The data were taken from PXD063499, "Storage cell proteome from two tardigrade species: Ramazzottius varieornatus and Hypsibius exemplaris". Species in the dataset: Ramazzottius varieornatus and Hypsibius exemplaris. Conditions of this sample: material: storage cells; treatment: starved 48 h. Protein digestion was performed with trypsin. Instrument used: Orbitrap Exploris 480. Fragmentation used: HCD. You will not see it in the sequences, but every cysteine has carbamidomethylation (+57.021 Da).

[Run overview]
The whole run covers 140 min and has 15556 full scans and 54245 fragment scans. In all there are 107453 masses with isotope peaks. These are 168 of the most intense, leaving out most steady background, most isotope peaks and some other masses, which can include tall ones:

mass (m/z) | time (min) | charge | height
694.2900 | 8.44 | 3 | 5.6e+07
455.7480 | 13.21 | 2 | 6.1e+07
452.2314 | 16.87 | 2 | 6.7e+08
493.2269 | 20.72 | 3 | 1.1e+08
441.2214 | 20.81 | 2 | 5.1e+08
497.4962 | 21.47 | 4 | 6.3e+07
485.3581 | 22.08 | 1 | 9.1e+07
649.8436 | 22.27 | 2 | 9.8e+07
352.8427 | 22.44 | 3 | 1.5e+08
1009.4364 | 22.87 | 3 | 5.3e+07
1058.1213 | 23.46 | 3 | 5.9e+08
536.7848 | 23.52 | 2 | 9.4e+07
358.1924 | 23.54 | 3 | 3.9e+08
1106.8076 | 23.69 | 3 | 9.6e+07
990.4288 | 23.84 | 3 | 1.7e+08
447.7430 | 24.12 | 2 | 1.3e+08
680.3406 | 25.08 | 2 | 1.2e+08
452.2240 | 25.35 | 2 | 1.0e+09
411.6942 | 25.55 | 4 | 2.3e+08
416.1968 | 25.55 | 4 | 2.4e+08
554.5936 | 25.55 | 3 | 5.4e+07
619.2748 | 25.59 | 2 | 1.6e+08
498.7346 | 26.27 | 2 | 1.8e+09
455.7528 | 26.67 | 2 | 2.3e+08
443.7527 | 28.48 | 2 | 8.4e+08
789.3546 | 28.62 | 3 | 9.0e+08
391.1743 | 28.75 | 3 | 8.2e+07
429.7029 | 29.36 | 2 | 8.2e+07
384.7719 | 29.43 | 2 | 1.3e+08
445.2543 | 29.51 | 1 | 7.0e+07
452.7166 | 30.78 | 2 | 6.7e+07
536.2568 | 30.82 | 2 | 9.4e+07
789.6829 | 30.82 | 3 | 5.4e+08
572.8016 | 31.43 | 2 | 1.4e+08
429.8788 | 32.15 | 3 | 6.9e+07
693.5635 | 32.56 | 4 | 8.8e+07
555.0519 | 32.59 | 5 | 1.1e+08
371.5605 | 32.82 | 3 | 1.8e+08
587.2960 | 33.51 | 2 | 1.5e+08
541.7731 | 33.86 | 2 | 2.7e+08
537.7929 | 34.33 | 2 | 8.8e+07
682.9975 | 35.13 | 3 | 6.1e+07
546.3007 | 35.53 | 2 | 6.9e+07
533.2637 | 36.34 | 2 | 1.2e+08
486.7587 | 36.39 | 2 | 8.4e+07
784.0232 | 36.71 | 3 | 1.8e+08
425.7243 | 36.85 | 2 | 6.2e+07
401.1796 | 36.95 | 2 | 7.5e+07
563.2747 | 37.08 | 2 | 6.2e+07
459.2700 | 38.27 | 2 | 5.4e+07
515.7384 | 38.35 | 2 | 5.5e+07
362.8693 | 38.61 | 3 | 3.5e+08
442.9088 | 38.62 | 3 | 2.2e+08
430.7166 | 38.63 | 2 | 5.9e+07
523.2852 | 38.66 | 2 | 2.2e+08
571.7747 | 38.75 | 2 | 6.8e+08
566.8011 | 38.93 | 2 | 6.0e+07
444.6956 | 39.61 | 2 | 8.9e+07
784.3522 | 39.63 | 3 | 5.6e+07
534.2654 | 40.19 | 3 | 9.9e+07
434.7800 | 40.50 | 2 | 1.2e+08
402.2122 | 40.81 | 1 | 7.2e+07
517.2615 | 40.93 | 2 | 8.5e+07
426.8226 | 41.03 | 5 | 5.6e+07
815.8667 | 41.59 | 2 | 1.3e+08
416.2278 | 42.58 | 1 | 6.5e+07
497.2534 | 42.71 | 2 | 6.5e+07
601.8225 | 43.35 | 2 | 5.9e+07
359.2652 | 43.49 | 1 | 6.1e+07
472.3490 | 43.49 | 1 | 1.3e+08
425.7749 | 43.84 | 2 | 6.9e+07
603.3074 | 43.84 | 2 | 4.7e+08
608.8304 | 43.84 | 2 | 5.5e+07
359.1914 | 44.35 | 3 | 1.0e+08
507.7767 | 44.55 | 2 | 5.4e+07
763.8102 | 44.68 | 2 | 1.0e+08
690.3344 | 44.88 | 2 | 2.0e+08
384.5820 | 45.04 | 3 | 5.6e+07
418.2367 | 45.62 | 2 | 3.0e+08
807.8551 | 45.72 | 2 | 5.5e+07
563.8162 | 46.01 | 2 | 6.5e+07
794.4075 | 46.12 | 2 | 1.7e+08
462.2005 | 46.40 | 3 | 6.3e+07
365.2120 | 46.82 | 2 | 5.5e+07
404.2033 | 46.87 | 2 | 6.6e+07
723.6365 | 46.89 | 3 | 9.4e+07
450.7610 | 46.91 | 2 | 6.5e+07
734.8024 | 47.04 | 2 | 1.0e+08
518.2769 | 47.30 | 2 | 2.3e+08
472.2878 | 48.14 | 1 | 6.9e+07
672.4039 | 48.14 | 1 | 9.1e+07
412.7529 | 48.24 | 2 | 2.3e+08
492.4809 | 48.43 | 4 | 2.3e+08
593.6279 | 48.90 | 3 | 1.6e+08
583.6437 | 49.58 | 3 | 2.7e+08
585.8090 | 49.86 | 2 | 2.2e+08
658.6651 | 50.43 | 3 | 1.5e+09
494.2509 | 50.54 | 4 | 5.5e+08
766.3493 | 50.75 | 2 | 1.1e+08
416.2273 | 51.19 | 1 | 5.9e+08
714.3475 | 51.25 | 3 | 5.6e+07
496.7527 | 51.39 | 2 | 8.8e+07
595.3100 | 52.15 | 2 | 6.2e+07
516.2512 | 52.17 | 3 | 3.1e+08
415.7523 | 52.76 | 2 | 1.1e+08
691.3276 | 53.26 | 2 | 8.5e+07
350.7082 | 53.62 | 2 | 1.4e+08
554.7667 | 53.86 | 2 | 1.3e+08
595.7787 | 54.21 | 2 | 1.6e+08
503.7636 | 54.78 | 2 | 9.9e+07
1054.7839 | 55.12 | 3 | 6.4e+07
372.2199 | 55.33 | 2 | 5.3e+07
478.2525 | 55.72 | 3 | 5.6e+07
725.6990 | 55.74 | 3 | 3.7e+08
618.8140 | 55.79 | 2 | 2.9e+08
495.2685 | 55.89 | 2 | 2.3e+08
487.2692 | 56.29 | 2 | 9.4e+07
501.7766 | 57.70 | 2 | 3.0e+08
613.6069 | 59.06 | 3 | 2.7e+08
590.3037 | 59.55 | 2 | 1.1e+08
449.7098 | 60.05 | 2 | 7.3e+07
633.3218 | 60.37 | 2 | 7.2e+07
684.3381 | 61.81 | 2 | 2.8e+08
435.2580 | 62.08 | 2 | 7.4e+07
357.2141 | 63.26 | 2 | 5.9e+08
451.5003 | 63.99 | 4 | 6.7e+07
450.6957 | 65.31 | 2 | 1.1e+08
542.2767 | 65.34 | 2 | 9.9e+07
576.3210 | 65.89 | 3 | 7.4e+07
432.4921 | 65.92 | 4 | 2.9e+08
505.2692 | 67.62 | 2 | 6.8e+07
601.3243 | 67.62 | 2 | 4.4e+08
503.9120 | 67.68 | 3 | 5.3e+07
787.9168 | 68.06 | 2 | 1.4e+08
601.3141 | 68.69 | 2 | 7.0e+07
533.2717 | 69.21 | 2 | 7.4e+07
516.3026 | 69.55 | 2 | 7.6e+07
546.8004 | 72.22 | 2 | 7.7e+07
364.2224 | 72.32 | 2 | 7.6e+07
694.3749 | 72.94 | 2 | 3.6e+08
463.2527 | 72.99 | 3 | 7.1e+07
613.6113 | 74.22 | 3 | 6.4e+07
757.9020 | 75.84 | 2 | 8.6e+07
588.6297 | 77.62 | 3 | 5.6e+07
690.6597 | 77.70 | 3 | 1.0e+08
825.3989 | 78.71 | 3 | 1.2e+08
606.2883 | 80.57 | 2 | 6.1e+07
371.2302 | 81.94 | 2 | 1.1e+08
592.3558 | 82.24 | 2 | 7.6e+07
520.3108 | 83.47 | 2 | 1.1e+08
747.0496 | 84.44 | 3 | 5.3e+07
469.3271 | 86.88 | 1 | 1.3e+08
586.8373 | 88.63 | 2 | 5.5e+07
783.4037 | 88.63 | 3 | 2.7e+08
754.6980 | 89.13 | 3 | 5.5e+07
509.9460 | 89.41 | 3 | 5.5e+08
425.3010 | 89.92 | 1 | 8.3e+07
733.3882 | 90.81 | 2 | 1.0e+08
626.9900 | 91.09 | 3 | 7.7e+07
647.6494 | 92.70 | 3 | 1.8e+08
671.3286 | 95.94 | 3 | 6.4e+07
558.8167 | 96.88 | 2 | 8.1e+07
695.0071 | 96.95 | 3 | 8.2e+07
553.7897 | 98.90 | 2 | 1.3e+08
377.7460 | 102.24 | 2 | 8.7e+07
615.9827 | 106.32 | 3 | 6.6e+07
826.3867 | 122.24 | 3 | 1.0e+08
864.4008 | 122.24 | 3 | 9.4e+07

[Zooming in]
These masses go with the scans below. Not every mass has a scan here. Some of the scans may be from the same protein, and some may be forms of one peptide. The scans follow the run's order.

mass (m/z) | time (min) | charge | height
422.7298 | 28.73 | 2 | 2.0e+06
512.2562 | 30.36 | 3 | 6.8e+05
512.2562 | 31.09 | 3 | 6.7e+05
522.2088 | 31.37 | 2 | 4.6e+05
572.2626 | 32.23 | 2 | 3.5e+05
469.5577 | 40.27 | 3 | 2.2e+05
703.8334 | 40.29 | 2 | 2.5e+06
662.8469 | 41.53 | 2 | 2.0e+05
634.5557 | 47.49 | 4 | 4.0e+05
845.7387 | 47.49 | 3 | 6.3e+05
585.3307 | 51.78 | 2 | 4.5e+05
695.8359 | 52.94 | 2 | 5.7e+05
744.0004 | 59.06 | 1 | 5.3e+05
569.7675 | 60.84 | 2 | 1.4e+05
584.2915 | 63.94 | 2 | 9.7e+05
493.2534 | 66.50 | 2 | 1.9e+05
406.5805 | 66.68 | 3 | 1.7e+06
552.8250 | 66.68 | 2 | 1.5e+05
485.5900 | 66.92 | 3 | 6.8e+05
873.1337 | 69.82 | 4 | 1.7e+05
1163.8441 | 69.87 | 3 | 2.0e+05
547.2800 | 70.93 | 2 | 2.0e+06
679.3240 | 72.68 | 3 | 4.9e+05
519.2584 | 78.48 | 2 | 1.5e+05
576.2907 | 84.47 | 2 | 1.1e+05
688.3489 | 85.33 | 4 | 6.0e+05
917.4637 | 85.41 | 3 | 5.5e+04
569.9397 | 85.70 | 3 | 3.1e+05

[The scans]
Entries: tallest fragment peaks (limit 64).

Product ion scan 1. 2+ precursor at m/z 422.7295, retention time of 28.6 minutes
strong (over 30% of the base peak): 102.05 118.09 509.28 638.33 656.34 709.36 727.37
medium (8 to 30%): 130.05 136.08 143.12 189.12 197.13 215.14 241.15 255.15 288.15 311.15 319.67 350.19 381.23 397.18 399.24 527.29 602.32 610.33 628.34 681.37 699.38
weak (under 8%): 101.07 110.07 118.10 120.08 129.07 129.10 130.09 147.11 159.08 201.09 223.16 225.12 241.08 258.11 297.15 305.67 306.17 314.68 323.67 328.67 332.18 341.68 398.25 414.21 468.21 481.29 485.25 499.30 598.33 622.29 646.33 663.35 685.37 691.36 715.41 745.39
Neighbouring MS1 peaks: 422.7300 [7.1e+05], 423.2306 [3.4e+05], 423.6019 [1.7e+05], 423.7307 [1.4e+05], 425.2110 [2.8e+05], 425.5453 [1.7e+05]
Peptide matches: {"ELRQEAV": 0.99}
Assigned peaks: 118.09 = y1, 638.33 = b5-H2O, 656.34 = b5, 509.28 = b4-H2O, 727.37 = b6, 102.05 = a1, 709.36 = b6-H2O, 189.12 = y2, 215.14 = a2, 602.32 = y5, 628.34 = a5, 381.23 = b3-H2O, 527.29 = b4, 319.67 = b5-H2O++, 255.15 = b4-H2O++, 399.24 = b3, 101.07 = immonium Q, 225.12 = b2-H2O, 715.41 = y6, 398.25 = int(LRQ), 414.21 = int(RQE), 201.09 = int(EA), 499.30 = a4, 328.67 = b5++

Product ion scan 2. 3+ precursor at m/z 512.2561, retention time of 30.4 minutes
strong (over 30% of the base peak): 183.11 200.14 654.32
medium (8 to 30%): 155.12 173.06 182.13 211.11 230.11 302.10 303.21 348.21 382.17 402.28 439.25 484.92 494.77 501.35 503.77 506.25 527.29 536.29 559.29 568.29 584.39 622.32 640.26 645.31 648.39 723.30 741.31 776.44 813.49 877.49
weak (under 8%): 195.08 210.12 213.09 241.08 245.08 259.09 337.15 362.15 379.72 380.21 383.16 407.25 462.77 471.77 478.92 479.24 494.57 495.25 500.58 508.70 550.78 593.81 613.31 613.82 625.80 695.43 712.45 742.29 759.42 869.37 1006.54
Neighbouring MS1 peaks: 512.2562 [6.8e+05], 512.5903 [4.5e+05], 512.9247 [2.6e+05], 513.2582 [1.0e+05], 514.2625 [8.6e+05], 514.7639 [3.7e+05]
Peptide matches: {"QVGDEETQM(ox)VVRK": 0.99}
Assigned peaks: 654.32 = y11++, 200.14 = a2, 584.39 = y5-CH4SO, 648.39 = y5, 501.35 = y4, 506.25 = prec-H2O+++, 622.32 = y11-CH4SO++, 211.11 = b2-NH3, 640.26 = b6-H2O, 402.28 = y3, 877.49 = y7, 559.29 = y9-H2O++, 439.25 = y7++, 303.21 = y2, 776.44 = y6, 173.06 = int(GD), 568.29 = y9++, 382.17 = b4-H2O, 503.77 = y8++, 494.77 = y8-H2O++, 645.31 = y11-H2O++, 813.49 = y7-CH4SO, 302.10 = int(GDE), 536.29 = y9-CH4SO++, 741.31 = b7-H2O, 230.11 = int(TQ), 380.21 = y6-NH3++, 712.45 = y6-CH4SO, 407.25 = y7-CH4SO++, 245.08 = int(DE), 210.12 = b2-H2O, 625.80 = y10++, 383.16 = b4-NH3, 495.25 = y8-NH3++, 759.42 = y6-NH3, 241.08 = int(EE-H2O), 471.77 = y8-CH4SO++, 1006.54 = y8, 869.37 = b8-H2O, 259.09 = int(EE), 742.29 = b7-NH3, 593.81 = y10-CH4SO++

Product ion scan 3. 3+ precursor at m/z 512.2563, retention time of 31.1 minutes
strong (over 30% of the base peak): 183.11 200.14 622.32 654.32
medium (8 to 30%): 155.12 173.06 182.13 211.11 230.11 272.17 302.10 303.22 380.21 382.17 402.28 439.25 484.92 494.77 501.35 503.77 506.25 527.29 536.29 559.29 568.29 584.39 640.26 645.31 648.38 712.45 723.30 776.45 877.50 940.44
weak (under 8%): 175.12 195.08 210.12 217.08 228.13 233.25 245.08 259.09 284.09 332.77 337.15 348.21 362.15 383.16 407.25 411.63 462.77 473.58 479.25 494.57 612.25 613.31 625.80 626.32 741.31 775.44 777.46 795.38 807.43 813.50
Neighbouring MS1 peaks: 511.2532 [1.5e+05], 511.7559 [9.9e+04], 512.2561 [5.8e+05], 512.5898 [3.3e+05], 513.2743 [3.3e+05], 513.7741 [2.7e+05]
The same precursor as scan 2. Shared peaks include scan 2's y5, y6, y7, y7++, y8++, y9++, y10++ and y11++.
Peptide matches: {"QVGDEETQM(ox)VVRK": 0.99}
Assigned peaks: 654.32 = y11++, 200.14 = a2, 622.32 = y11-CH4SO++, 648.38 = y5, 584.39 = y5-CH4SO, 501.35 = y4, 303.22 = y2, 439.25 = y7++, 506.25 = prec-H2O+++, 568.29 = y9++, 211.11 = b2-NH3, 640.26 = b6-H2O, 776.45 = y6, 877.50 = y7, 712.45 = y6-CH4SO, 559.29 = y9-H2O++, 402.28 = y3, 380.21 = y6-NH3++, 536.29 = y9-CH4SO++, 173.06 = int(GD), 302.10 = int(GDE), 494.77 = y8-H2O++, 382.17 = b4-H2O, 503.77 = y8++, 645.31 = y11-H2O++, 230.11 = int(TQ), 228.13 = b2, 259.09 = int(EE), 210.12 = b2-H2O, 625.80 = y10++, 741.31 = b7-H2O, 813.50 = y7-CH4SO, 383.16 = b4-NH3, 245.08 = int(DE), 217.08 = int(DE-CO), 284.09 = int(GDE-H2O)

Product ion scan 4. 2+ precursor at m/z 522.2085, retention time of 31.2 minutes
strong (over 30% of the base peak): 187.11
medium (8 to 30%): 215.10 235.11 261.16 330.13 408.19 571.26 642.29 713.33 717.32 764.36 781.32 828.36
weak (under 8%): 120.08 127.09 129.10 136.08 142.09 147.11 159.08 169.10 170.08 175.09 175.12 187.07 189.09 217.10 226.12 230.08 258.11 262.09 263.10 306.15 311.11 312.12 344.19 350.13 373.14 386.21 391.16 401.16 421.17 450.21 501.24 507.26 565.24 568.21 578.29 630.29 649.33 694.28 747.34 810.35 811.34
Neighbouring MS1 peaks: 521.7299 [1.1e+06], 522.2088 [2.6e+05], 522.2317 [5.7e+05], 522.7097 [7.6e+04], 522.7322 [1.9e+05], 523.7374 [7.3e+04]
Peptide matches: {"DFSEDQM(ox)R": 0.75}
Assigned peaks: 235.11 = a2, 717.32 = y6-CH4SO, 781.32 = y6, 120.08 = immonium F, 565.24 = y4, 694.28 = y5, 263.10 = b2, 501.24 = y4-CH4SO, 391.16 = y6++, 630.29 = y5-CH4SO, 450.21 = y3, 386.21 = y3-CH4SO, 175.12 = y1, 350.13 = b3
Likely interfering peptide: DVDAAYM(ox)NK/2 at m/z 521.73, with 147.11 = y1, 215.10 = b2, 261.16 = y2, 330.13 = b3, 401.16 = b4, 408.19 = y3, 571.26 = y4, 642.29 = y5, 713.33 = y6, 828.36 = y7

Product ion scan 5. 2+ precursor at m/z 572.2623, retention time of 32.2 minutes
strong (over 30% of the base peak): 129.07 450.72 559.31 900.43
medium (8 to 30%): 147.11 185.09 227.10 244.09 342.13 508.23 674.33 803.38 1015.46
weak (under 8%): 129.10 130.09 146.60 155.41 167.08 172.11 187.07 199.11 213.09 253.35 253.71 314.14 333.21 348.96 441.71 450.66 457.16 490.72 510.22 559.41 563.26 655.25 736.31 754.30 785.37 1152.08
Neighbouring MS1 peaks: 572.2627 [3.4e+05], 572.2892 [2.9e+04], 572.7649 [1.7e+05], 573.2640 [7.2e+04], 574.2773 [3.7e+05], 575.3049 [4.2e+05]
Peptide matches: {"GADPEDPESVK": 0.99}
Assigned peaks: 450.72 = y8++, 900.43 = y8, 559.31 = y5, 129.07 = b2, 803.38 = y7, 674.33 = y6, 244.09 = b3, 342.13 = int(DPE), 185.09 = int(DP-CO), 227.10 = int(PE), 147.11 = y1, 1015.46 = y9, 508.23 = y9++, 199.11 = int(PE-CO), 333.21 = y3, 129.10 = y1-H2O, 130.09 = y1-NH3, 213.09 = int(DP), 785.37 = y7-H2O, 457.16 = int(DPED), 187.07 = int(AD), 563.26 = prec-H2O++, 314.14 = int(PES), 441.71 = y8-H2O++

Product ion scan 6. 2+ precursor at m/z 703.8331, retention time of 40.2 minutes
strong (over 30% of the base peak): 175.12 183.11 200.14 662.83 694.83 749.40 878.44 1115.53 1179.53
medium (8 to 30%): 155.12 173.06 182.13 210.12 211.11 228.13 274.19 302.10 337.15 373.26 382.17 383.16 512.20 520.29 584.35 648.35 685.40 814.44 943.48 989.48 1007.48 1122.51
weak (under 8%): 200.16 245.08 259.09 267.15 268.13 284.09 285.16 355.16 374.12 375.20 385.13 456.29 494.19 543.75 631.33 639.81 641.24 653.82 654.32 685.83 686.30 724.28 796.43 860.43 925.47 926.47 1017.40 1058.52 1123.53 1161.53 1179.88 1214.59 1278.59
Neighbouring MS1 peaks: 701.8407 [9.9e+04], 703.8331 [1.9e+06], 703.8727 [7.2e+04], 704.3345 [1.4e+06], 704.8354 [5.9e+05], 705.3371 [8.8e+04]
Compared with scan 2, the neutral mass is about 128.09 Da lighter. Moved by the same mass: scan 2's y2 to 175.12 (y1 here), y3 to 274.19 (y2 here), y4 to 373.26 (y3 here), y5 to 520.29 (y4 here), y6 to 648.35 (y5 here).
Peptide matches: {"QVGDEETQM(ox)VVR": 0.99}
Assigned peaks: 1179.53 = y10, 200.14 = a2, 1115.53 = y10-CH4SO, 694.83 = prec-H2O++, 749.40 = y6, 175.12 = y1, 878.44 = y7, 383.16 = b4-NH3, 1007.48 = y8, 228.13 = b2, 814.44 = y7-CH4SO, 685.40 = y6-CH4SO, 648.35 = y5, 274.19 = y2, 943.48 = y8-CH4SO, 382.17 = b4-H2O, 520.29 = y4, 373.26 = y3, 211.11 = b2-NH3, 210.12 = b2-H2O, 302.10 = int(GDE), 1122.51 = y9, 173.06 = int(GD), 584.35 = y5-CH4SO, 512.20 = b5-NH3, 456.29 = y4-CH4SO, 245.08 = int(DE), 860.43 = y7-H2O, 1214.59 = y11-CH4SO, 1161.53 = y10-H2O, 284.09 = int(GDE-H2O), 259.09 = int(EE), 268.13 = b3-NH3, 641.24 = b6-NH3, 267.15 = b3-H2O, 285.16 = b3, 374.12 = int(DEE), 639.81 = y11++, 631.33 = y5-NH3, 375.20 = y6++

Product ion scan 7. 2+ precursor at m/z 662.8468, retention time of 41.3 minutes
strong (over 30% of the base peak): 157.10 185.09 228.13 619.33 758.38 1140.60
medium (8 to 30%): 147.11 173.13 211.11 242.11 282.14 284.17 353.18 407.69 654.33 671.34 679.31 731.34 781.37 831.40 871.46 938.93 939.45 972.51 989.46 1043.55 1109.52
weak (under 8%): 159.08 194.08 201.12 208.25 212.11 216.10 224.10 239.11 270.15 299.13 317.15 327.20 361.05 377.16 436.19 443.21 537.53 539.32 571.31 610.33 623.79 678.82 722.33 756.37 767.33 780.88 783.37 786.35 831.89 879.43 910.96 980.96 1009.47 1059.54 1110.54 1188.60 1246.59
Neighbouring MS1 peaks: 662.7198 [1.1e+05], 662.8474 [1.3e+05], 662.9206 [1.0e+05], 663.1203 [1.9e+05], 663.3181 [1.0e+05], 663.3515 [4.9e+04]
Peptide matches: {"SPPATLSPEAQAR": 0.99}
Assigned peaks: 1140.60 = y11, 157.10 = a2, 619.33 = y12++, 758.38 = y7, 185.09 = b2, 972.51 = y9, 671.34 = y6, 173.13 = int(LS-CO), 871.46 = y8, 1043.55 = y10, 654.33 = b7, 353.18 = b4, 282.14 = b3, 201.12 = int(LS), 270.15 = int(PAT), 610.33 = y12-H2O++

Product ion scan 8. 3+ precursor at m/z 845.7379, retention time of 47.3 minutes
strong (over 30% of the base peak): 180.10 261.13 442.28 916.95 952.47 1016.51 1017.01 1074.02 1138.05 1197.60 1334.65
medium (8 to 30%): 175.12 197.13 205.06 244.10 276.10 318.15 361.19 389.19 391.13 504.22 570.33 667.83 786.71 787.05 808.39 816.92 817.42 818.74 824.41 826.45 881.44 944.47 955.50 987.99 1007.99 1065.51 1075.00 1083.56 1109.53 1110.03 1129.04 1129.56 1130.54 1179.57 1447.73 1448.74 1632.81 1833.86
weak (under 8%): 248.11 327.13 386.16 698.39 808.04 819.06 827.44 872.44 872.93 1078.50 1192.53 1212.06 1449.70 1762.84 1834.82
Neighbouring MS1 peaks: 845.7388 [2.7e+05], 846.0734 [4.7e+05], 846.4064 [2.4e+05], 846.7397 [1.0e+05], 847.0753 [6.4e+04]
Peptide matches: {"IM(ox)GADGAAAEGQLHNQEQQQPAVR": 0.99}
Assigned peaks: 1138.05 = y22++, 1017.01 = y19++ isotope, 952.47 = y17++, 261.13 = b2, 1074.02 = y20++, 916.95 = y16++, 442.28 = y4, 1016.51 = y19++, 1197.60 = y10, 1334.65 = y11, 318.15 = b3, 197.13 = b2-CH4SO, 817.42 = y14++ isotope, 175.12 = y1, 955.50 = y8, 570.33 = y5, 808.39 = y14-NH3++, 987.99 = y18++, 881.44 = y15++, 205.06 = int(M(ox)G), 826.45 = y7, 1083.56 = y9, 816.92 = y14++, 1110.03 = y21++ isotope, 391.13 = int(M(ox)GAD), 504.22 = b5, 824.41 = prec-CH4SO+++, 667.83 = y11++, 1065.51 = y20-NH3++, 276.10 = int(M(ox)GA), 389.19 = b4, 361.19 = a4, 1179.57 = y10-H2O, 1448.74 = y12 isotope, 1109.53 = y21++, 1129.04 = y22-H2O++, 1632.81 = y14, 1447.73 = y12, 1007.99 = y19-NH3++, 872.93 = y15-NH3++, 698.39 = y6, 872.44 = y15-H2O++, 808.04 = y23+++

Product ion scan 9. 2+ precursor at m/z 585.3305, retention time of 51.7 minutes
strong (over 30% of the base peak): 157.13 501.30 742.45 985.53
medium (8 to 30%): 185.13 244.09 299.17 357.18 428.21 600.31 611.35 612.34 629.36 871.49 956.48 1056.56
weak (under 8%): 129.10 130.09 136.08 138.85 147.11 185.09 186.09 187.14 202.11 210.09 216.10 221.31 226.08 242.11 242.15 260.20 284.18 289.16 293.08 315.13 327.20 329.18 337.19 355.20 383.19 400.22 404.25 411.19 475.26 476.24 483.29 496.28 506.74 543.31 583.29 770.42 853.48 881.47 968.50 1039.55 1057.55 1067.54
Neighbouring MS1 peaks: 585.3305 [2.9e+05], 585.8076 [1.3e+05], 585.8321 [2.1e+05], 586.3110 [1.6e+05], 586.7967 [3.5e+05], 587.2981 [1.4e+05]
Peptide matches: {"LANELQPGSIK": 0.99}
Assigned peaks: 501.30 = y5, 985.53 = y9, 157.13 = a2, 742.45 = y7, 185.13 = b2, 612.34 = y6-NH3, 871.49 = y8, 244.09 = int(NE), 629.36 = y6, 1056.56 = y10, 428.21 = b4, 299.17 = b3, 357.18 = int(NEL), 611.35 = y6-H2O, 411.19 = b4-NH3, 968.50 = y9-NH3, 147.11 = y1, 315.13 = int(ANE), 216.10 = int(NE-CO), 400.22 = a4, 226.08 = int(NE-H2O), 186.09 = int(AN), 483.29 = y5-H2O, 1039.55 = y10-NH3, 355.20 = int(PGSI), 242.11 = int(PGS), 853.48 = y8-H2O, 404.25 = y4, 130.09 = y1-NH3, 260.20 = y2, 242.15 = y5-H2O++, 129.10 = y1-H2O

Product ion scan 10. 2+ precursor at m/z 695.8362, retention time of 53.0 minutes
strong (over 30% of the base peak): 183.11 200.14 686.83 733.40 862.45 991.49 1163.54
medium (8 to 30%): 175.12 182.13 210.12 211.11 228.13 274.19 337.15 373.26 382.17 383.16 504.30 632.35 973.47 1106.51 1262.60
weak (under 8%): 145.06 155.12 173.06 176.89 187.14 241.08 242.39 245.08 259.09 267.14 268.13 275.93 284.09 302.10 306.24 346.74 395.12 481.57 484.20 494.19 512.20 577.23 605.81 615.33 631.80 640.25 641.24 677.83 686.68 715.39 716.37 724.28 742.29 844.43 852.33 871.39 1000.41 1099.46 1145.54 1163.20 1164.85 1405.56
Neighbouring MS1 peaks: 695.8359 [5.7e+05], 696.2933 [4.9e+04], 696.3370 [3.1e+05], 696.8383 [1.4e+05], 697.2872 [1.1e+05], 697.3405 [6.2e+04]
Compared with scan 6, this peptide measures about 15.99 Da lighter. Shared peaks include that scan's b2, y1, y2 and y3. Shifted by that mass: that scan's y4 to 504.30, y5 to 632.35, y6 to 733.40, y7 to 862.45, y8 to 991.49.
Peptide matches: {"QVGDEETQMVVR": 0.99}
Assigned peaks: 1163.54 = y10, 686.83 = prec-H2O++, 200.14 = a2, 733.40 = y6, 991.49 = y8, 862.45 = y7, 175.12 = y1, 383.16 = b4-NH3, 504.30 = y4, 632.35 = y5, 274.19 = y2, 210.12 = b2-H2O, 373.26 = y3, 211.11 = b2-NH3, 1106.51 = y9, 228.13 = b2, 1262.60 = y11, 973.47 = y8-H2O, 382.17 = b4-H2O, 173.06 = int(GD), 302.10 = int(GDE), 844.43 = y7-H2O, 245.08 = int(DE), 512.20 = b5-NH3, 641.24 = b6-NH3, 615.33 = y5-NH3, 267.14 = b3-H2O, 241.08 = int(EE-H2O), 284.09 = int(GDE-H2O), 268.13 = b3-NH3, 259.09 = int(EE), 1000.41 = b9-H2O, 640.25 = b6-H2O, 742.29 = b7-NH3, 145.06 = int(GD-CO), 716.37 = y6-NH3, 715.39 = y6-H2O

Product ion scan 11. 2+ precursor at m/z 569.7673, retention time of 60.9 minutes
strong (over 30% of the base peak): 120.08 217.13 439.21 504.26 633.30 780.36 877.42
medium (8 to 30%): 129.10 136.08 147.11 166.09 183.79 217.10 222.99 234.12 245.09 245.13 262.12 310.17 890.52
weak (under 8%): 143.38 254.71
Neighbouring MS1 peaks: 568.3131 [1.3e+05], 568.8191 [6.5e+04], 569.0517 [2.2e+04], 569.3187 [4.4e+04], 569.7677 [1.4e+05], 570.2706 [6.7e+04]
Peptide matches: {"FNPFEGSGQR": 0.90}
Assigned peaks: 877.42 = y8, 439.21 = y8++, 120.08 = immonium F, 633.30 = y6, 780.36 = y7, 217.13 = int(PF-CO), 504.26 = y5, 262.12 = b2, 245.13 = int(PF), 245.09 = b2-NH3, 234.12 = a2

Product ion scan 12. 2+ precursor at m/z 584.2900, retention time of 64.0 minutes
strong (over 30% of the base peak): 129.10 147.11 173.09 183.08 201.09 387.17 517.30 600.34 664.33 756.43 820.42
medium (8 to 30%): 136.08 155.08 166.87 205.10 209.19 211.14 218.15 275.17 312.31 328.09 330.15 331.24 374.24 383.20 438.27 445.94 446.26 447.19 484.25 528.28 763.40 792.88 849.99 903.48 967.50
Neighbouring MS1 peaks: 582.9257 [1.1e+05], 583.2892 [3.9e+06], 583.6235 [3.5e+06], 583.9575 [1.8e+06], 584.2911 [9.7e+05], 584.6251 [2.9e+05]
Peptide matches: {"EAFGVM(ox)ADLAK": 0.99}
Assigned peaks: 820.42 = y8, 664.33 = y6, 129.10 = y1-H2O, 756.43 = y8-CH4SO, 201.09 = b2, 517.30 = y5, 600.34 = y6-CH4SO, 173.09 = a2, 147.11 = y1, 183.08 = b2-H2O, 387.17 = b4-H2O, 967.50 = y9, 763.40 = y7, 330.15 = b3-H2O, 331.24 = y3, 446.26 = y4, 218.15 = y2, 447.19 = int(M(ox)ADL), 484.25 = y9++, 205.10 = int(FG)

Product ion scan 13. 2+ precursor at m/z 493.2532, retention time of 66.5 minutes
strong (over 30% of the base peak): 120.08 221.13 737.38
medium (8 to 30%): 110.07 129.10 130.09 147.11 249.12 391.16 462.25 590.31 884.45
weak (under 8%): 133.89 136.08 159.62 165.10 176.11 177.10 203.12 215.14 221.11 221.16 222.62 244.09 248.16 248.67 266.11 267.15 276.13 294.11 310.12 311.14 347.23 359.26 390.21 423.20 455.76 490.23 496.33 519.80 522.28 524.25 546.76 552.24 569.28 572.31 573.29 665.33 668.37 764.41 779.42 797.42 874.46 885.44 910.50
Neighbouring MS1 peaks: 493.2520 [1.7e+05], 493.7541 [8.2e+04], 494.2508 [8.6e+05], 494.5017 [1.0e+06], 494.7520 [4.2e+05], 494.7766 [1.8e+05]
Peptide matches: {"TFFQDVTK": 0.99}
Assigned peaks: 221.13 = a2, 737.38 = y6, 120.08 = immonium F, 129.10 = y1-H2O, 147.11 = y1, 391.16 = int(FQD), 249.12 = b2, 590.31 = y5, 462.25 = y4, 130.09 = y1-NH3, 884.45 = y7, 276.13 = int(FQ), 248.16 = y2, 573.29 = y5-NH3, 347.23 = y3, 244.09 = int(QD), 572.31 = y5-H2O, 490.23 = int(FQDV), 524.25 = b4

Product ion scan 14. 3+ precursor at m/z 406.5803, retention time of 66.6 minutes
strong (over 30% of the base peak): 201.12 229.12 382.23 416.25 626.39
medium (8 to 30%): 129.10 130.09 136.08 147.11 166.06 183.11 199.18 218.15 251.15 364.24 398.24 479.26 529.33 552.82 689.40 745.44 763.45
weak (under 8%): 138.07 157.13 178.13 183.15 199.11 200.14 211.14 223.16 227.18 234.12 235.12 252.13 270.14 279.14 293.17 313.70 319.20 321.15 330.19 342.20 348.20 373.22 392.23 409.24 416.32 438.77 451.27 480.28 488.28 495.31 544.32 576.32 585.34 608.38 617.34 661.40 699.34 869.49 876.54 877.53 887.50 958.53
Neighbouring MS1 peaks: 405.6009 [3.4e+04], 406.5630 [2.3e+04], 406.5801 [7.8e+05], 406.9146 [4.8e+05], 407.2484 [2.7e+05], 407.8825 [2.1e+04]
Peptide matches: {"LDIIHPLPTAK": 0.99}
Assigned peaks: 626.39 = y6, 416.25 = y4, 201.12 = a2, 382.23 = y7++, 229.12 = b2, 552.82 = y10++, 147.11 = y1, 129.10 = y1-H2O, 763.45 = y7, 251.15 = int(IH), 479.26 = int(DIIH), 130.09 = y1-NH3, 364.24 = int(IIH), 218.15 = y2, 745.44 = y7-H2O, 689.40 = b6, 199.18 = int(II-CO), 398.24 = y4-H2O, 529.33 = y5, 183.15 = int(PL-CO), 211.14 = int(PL), 223.16 = int(IH-CO), 342.20 = b3, 235.12 = int(HP), 495.31 = y9++, 373.22 = y7-H2O++, 438.77 = y8++, 608.38 = y6-H2O, 270.14 = int(PTA), 313.70 = y6++, 200.14 = y2-H2O, 319.20 = y3, 252.13 = int(PTA-H2O), 661.40 = a6, 348.20 = int(IHP), 409.24 = int(PLPT), 199.11 = int(PT), 227.18 = int(II), 544.32 = y10-NH3++

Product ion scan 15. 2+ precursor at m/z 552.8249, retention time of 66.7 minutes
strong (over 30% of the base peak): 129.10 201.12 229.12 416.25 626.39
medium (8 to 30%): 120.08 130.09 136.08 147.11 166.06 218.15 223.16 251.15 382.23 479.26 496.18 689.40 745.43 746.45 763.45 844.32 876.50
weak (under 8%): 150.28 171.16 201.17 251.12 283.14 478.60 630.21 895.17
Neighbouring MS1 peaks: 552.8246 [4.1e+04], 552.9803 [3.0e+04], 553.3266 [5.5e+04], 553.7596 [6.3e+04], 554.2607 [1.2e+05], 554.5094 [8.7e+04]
Compared with scan 14, the neutral mass is about 113.08 Da lighter. The two peak together, so the shorter may have broken off the longer in the ion source. Shared peaks include scan 14's y1, y2, y4, y6, y7 and y7++. Shifted by that mass: scan 14's b3 to 229.12 (b2 here).
Peptide matches: {"DIIHPLPTAK": 0.99}
Assigned peaks: 626.39 = y6, 416.25 = y4, 201.12 = a2, 129.10 = y1-H2O, 229.12 = b2, 382.23 = y7++, 147.11 = y1, 763.45 = y7, 479.26 = b4, 251.15 = int(IH), 130.09 = y1-NH3, 218.15 = y2, 689.40 = b6, 745.43 = y7-H2O, 223.16 = int(IH-CO)

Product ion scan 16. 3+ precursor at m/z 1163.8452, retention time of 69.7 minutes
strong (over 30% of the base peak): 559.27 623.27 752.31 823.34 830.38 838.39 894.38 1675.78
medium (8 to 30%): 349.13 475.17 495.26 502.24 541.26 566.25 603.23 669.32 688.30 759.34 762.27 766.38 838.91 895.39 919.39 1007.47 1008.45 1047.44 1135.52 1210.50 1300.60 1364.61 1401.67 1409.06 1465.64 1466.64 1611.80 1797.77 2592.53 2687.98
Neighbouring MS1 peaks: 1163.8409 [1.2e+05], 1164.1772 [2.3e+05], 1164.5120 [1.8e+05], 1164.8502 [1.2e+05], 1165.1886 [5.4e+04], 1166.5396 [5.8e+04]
Peptide matches: {"DSSGQQSTQQYSQQSSSPLTNDQIAAEGPM(ox)M(ox)R": 0.90}
Assigned peaks: 894.38 = y8, 623.27 = y5, 823.34 = y7, 830.38 = y8-CH4SO, 1675.78 = y15, 838.39 = y15++, 752.31 = y6, 559.27 = y10-H2O++, 759.34 = y7-CH4SO, 1047.44 = b10, 1210.50 = b11, 1364.61 = y12, 1135.52 = y10, 1300.60 = y12-CH4SO, 669.32 = int(PLTNDQ), 1007.47 = y9, 1466.64 = y13 isotope, 541.26 = int(PLTND), 603.23 = b6, 919.39 = b9, 566.25 = y4, 502.24 = y4-CH4SO, 1465.64 = y13, 475.17 = b5

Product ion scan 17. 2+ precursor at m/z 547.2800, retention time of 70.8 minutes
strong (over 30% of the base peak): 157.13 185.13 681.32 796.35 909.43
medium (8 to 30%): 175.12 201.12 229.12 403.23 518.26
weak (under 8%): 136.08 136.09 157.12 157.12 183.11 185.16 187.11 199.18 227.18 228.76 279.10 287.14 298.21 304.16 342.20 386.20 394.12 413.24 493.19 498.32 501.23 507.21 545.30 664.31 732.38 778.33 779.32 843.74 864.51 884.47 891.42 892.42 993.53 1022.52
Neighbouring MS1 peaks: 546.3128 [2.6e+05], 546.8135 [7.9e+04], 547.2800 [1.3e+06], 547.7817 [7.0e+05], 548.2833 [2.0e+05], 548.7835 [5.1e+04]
Peptide matches: {"ALLDYDVER": 0.99}
Assigned peaks: 909.43 = y7, 157.13 = a2, 796.35 = y6, 681.32 = y5, 185.13 = b2, 403.23 = y3, 518.26 = y4, 175.12 = y1, 201.12 = int(LD-CO), 229.12 = int(LD), 199.18 = int(LL-CO), 136.08 = immonium Y, 287.14 = y2-NH3, 394.12 = int(DYD), 413.24 = b4, 304.16 = y2, 1022.52 = y8, 507.21 = int(LDYD), 298.21 = b3, 227.18 = int(LL), 778.33 = y6-H2O, 501.23 = y4-NH3, 891.42 = y7-H2O, 779.32 = y6-NH3, 279.10 = int(DY), 493.19 = int(DYDV), 342.20 = int(LLD), 386.20 = y3-NH3

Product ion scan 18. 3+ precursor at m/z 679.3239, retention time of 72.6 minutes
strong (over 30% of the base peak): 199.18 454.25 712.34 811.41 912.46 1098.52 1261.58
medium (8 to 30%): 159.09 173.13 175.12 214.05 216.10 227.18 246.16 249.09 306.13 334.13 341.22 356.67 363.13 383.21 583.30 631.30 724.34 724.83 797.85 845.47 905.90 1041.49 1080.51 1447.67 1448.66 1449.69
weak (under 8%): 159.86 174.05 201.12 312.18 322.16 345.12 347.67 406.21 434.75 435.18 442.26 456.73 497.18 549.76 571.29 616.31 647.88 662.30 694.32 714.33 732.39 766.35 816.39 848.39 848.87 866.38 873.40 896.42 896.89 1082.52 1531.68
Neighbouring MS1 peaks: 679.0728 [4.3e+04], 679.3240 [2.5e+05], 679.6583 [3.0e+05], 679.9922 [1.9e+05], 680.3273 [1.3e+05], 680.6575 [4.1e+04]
Peptide matches: {"LINTM(ox)WYGETVEEAHAR": 0.99}
Assigned peaks: 199.18 = a2, 1098.52 = y10, 712.34 = y6, 1261.58 = y11, 912.46 = y8, 811.41 = y7, 454.25 = y4, 227.18 = b2, 583.30 = y5, 383.21 = y3, 363.13 = int(NTM(ox)), 1447.67 = y12, 631.30 = y11++, 246.16 = y2, 175.12 = y1, 797.85 = y13++, 159.09 = immonium W, 341.22 = b3, 249.09 = int(TM(ox)), 1041.49 = y9, 173.13 = int(TV-CO), 724.34 = y12++, 216.10 = int(NT), 1080.51 = y10-H2O, 356.67 = y6++, 456.73 = y8++, 347.67 = y6-H2O++, 406.21 = y7++, 848.39 = y14++, 549.76 = y10++, 896.89 = y15-NH3++, 442.26 = b4, 694.32 = y6-H2O, 497.18 = int(M(ox)WY), 201.12 = int(TV), 345.12 = int(NTM(ox)-H2O), 571.29 = b5-H2O

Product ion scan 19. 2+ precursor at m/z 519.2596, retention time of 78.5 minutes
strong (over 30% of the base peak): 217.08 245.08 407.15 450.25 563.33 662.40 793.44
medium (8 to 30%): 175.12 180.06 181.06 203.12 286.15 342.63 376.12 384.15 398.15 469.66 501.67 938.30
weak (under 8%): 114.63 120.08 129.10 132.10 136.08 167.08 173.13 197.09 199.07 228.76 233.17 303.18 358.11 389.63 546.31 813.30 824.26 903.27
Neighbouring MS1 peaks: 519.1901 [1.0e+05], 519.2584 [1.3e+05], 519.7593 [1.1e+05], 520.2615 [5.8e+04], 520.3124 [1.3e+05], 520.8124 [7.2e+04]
Peptide matches: {"DEMVIFQR": 0.99}
Assigned peaks: 245.08 = b2, 563.33 = y4, 662.40 = y5, 217.08 = a2, 793.44 = y6, 450.25 = y3, 376.12 = b3, 175.12 = y1, 286.15 = y2-NH3, 120.08 = immonium F, 303.18 = y2, 358.11 = b3-H2O

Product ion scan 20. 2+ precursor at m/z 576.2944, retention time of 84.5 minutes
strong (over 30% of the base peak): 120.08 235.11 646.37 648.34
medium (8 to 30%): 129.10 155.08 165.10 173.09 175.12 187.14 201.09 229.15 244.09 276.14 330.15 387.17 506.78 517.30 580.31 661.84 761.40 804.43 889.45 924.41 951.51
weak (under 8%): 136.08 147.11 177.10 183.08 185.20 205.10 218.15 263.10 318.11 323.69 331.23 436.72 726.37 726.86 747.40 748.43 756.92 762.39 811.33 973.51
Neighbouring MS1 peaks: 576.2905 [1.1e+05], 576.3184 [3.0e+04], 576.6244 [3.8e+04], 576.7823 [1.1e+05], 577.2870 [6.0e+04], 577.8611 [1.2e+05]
Relative to scan 12, this peptide measures about 15.99 Da lighter. Shared peaks include scan 12's b2, y1, y2, y3 and y5. Moved by the same mass: that scan's y6 to 648.34, y7 to 747.40, y8 to 804.43, y9 to 951.51.
Peptide matches: {"EAFGVMADLAK": 0.99}
Assigned peaks: 120.08 = immonium F, 648.34 = y6, 804.43 = y8, 173.09 = a2, 129.10 = y1-H2O, 201.09 = b2, 330.15 = b3-H2O, 517.30 = y5, 951.51 = y9, 276.14 = int(AFG), 387.17 = b4-H2O, 183.08 = b2-H2O, 147.11 = y1, 747.40 = y7, 218.15 = y2, 205.10 = int(FG), 318.11 = int(MAD), 331.23 = y3, 177.10 = int(FG-CO)

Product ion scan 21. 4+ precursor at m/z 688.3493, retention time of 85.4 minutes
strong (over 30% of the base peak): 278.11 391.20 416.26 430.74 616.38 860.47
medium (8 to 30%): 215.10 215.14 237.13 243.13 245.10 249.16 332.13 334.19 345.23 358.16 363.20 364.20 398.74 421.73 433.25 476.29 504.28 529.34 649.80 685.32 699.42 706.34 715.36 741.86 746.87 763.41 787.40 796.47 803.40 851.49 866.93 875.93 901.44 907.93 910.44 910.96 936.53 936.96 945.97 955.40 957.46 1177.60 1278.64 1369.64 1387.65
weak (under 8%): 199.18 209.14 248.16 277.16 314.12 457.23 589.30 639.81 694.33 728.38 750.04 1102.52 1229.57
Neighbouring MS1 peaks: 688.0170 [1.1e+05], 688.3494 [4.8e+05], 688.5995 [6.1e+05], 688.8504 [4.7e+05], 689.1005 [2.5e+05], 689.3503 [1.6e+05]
Peptide matches: {"GGYIIPVHVPFDHDGQSAPM(ox)SIAAVR": 0.99}
Assigned peaks: 430.74 = y8++, 616.38 = y6, 416.26 = y4, 278.11 = b3, 391.20 = b4, 860.47 = y8, 796.47 = y8-CH4SO, 363.20 = a4, 907.93 = y17++, 945.97 = b18++, 763.41 = y7, 936.96 = b18-H2O++, 245.10 = int(PM(ox)), 433.25 = int(PVHV), 901.44 = b17-H2O++, 910.44 = b17++, 875.93 = y17-CH4SO++, 398.74 = y8-CH4SO++, 529.34 = y5, 476.29 = a5, 334.19 = int(PVH), 237.13 = int(VH), 699.42 = y7-CH4SO, 504.28 = b5, 345.23 = y3, 421.73 = y8-H2O++, 936.53 = b9, 249.16 = int(YI-CO), 957.46 = y18++, 332.13 = int(PM(ox)S), 866.93 = b16++, 787.40 = y22+++, 209.14 = int(VH-CO), 1102.52 = b21-H2O++, 277.16 = int(YI), 314.12 = int(PM(ox)S-H2O)

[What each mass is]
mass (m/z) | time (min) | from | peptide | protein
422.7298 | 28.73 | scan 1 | ELRQEAV | Uncharacterized protein (A0A1D1VYT6)
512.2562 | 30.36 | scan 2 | QVGDEETQM(ox)VVRK | P-type domain-containing protein (A0A1D1W6V6)
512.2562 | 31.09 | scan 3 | QVGDEETQM(ox)VVRK | P-type domain-containing protein (A0A1D1W6V6)
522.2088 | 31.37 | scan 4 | DFSEDQM(ox)R (uncertain) | Calponin (A0A1D1W265), if the peptide is right
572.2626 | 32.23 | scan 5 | GADPEDPESVK | Dipeptidyl peptidase 2 (A0A1D1VKF5)
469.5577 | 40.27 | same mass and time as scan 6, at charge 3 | QVGDEETQM(ox)VVR | P-type domain-containing protein (A0A1D1W6V6)
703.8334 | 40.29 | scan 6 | QVGDEETQM(ox)VVR | P-type domain-containing protein (A0A1D1W6V6)
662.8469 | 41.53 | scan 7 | SPPATLSPEAQAR | Uncharacterized protein (A0A1D1UIP2)
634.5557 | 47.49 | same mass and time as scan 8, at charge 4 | IM(ox)GADGAAAEGQLHNQEQQQPAVR | Uncharacterized protein (A0A1D1UIP2)
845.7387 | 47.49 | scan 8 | IM(ox)GADGAAAEGQLHNQEQQQPAVR | Uncharacterized protein (A0A1D1UIP2)
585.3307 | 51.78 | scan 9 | LANELQPGSIK | Calponin (A0A1D1W265)
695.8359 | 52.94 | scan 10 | QVGDEETQMVVR | P-type domain-containing protein (A0A1D1W6V6)
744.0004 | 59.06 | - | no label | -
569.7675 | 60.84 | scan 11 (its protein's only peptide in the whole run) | FNPFEGSGQR | Ubiquitin fusion degradation protein 1 homolog (A0A1D1UG76) (rests on one peptide)
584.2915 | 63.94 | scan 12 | EAFGVM(ox)ADLAK | Dipeptidyl peptidase 2 (A0A1D1VKF5)
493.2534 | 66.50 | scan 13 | TFFQDVTK | Dipeptidyl peptidase 2 (A0A1D1VKF5)
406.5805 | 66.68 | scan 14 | LDIIHPLPTAK | P-type domain-containing protein (A0A1D1W6V6)
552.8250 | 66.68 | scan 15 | DIIHPLPTAK | P-type domain-containing protein (A0A1D1W6V6)
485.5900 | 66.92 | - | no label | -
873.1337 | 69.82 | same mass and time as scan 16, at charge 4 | DSSGQQSTQQYSQQSSSPLTNDQIAAEGPM(ox)M(ox)R | Uncharacterized protein (A0A1D1UIP2)
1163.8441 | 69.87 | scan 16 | DSSGQQSTQQYSQQSSSPLTNDQIAAEGPM(ox)M(ox)R | Uncharacterized protein (A0A1D1UIP2)
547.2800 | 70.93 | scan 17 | ALLDYDVER | P-type domain-containing protein (A0A1D1W6V6)
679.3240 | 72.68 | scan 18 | LINTM(ox)WYGETVEEAHAR | Uncharacterized protein (A0A1D1VYT6)
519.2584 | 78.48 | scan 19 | DEMVIFQR | P-type domain-containing protein (A0A1D1W6V6)
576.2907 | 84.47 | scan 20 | EAFGVMADLAK | Dipeptidyl peptidase 2 (A0A1D1VKF5)
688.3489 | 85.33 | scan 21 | GGYIIPVHVPFDHDGQSAPM(ox)SIAAVR | P-type domain-containing protein (A0A1D1W6V6)
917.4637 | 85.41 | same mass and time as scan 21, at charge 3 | GGYIIPVHVPFDHDGQSAPM(ox)SIAAVR | P-type domain-containing protein (A0A1D1W6V6)
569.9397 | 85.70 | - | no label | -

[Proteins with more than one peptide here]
- Scans 1 and 18: 2 peptides of Uncharacterized protein (RvY_16148-1, A0A1D1VYT6). These scans cover residues 91-107 and 187-193 of its 193 residues.
- Scans 2, 3, 6, 10, 14, 15, 17, 19 and 21: 7 peptides of P-type domain-containing protein (RvY_18278-1, A0A1D1W6V6). These scans cover residues 787-820, 877-885, 910-922 and 956-966 of its 971 residues.
- Scans 5, 12, 13 and 20: 3 peptides of Dipeptidyl peptidase 2 (RvY_12121-1, A0A1D1VKF5). These scans cover residues 206-213, 227-237 and 456-466 of its 485 residues.
- Scans 7, 8 and 16: 3 peptides of Uncharacterized protein (RvY_02123-1, A0A1D1UIP2). These scans cover residues 64-108 and 126-149 of its 322 residues.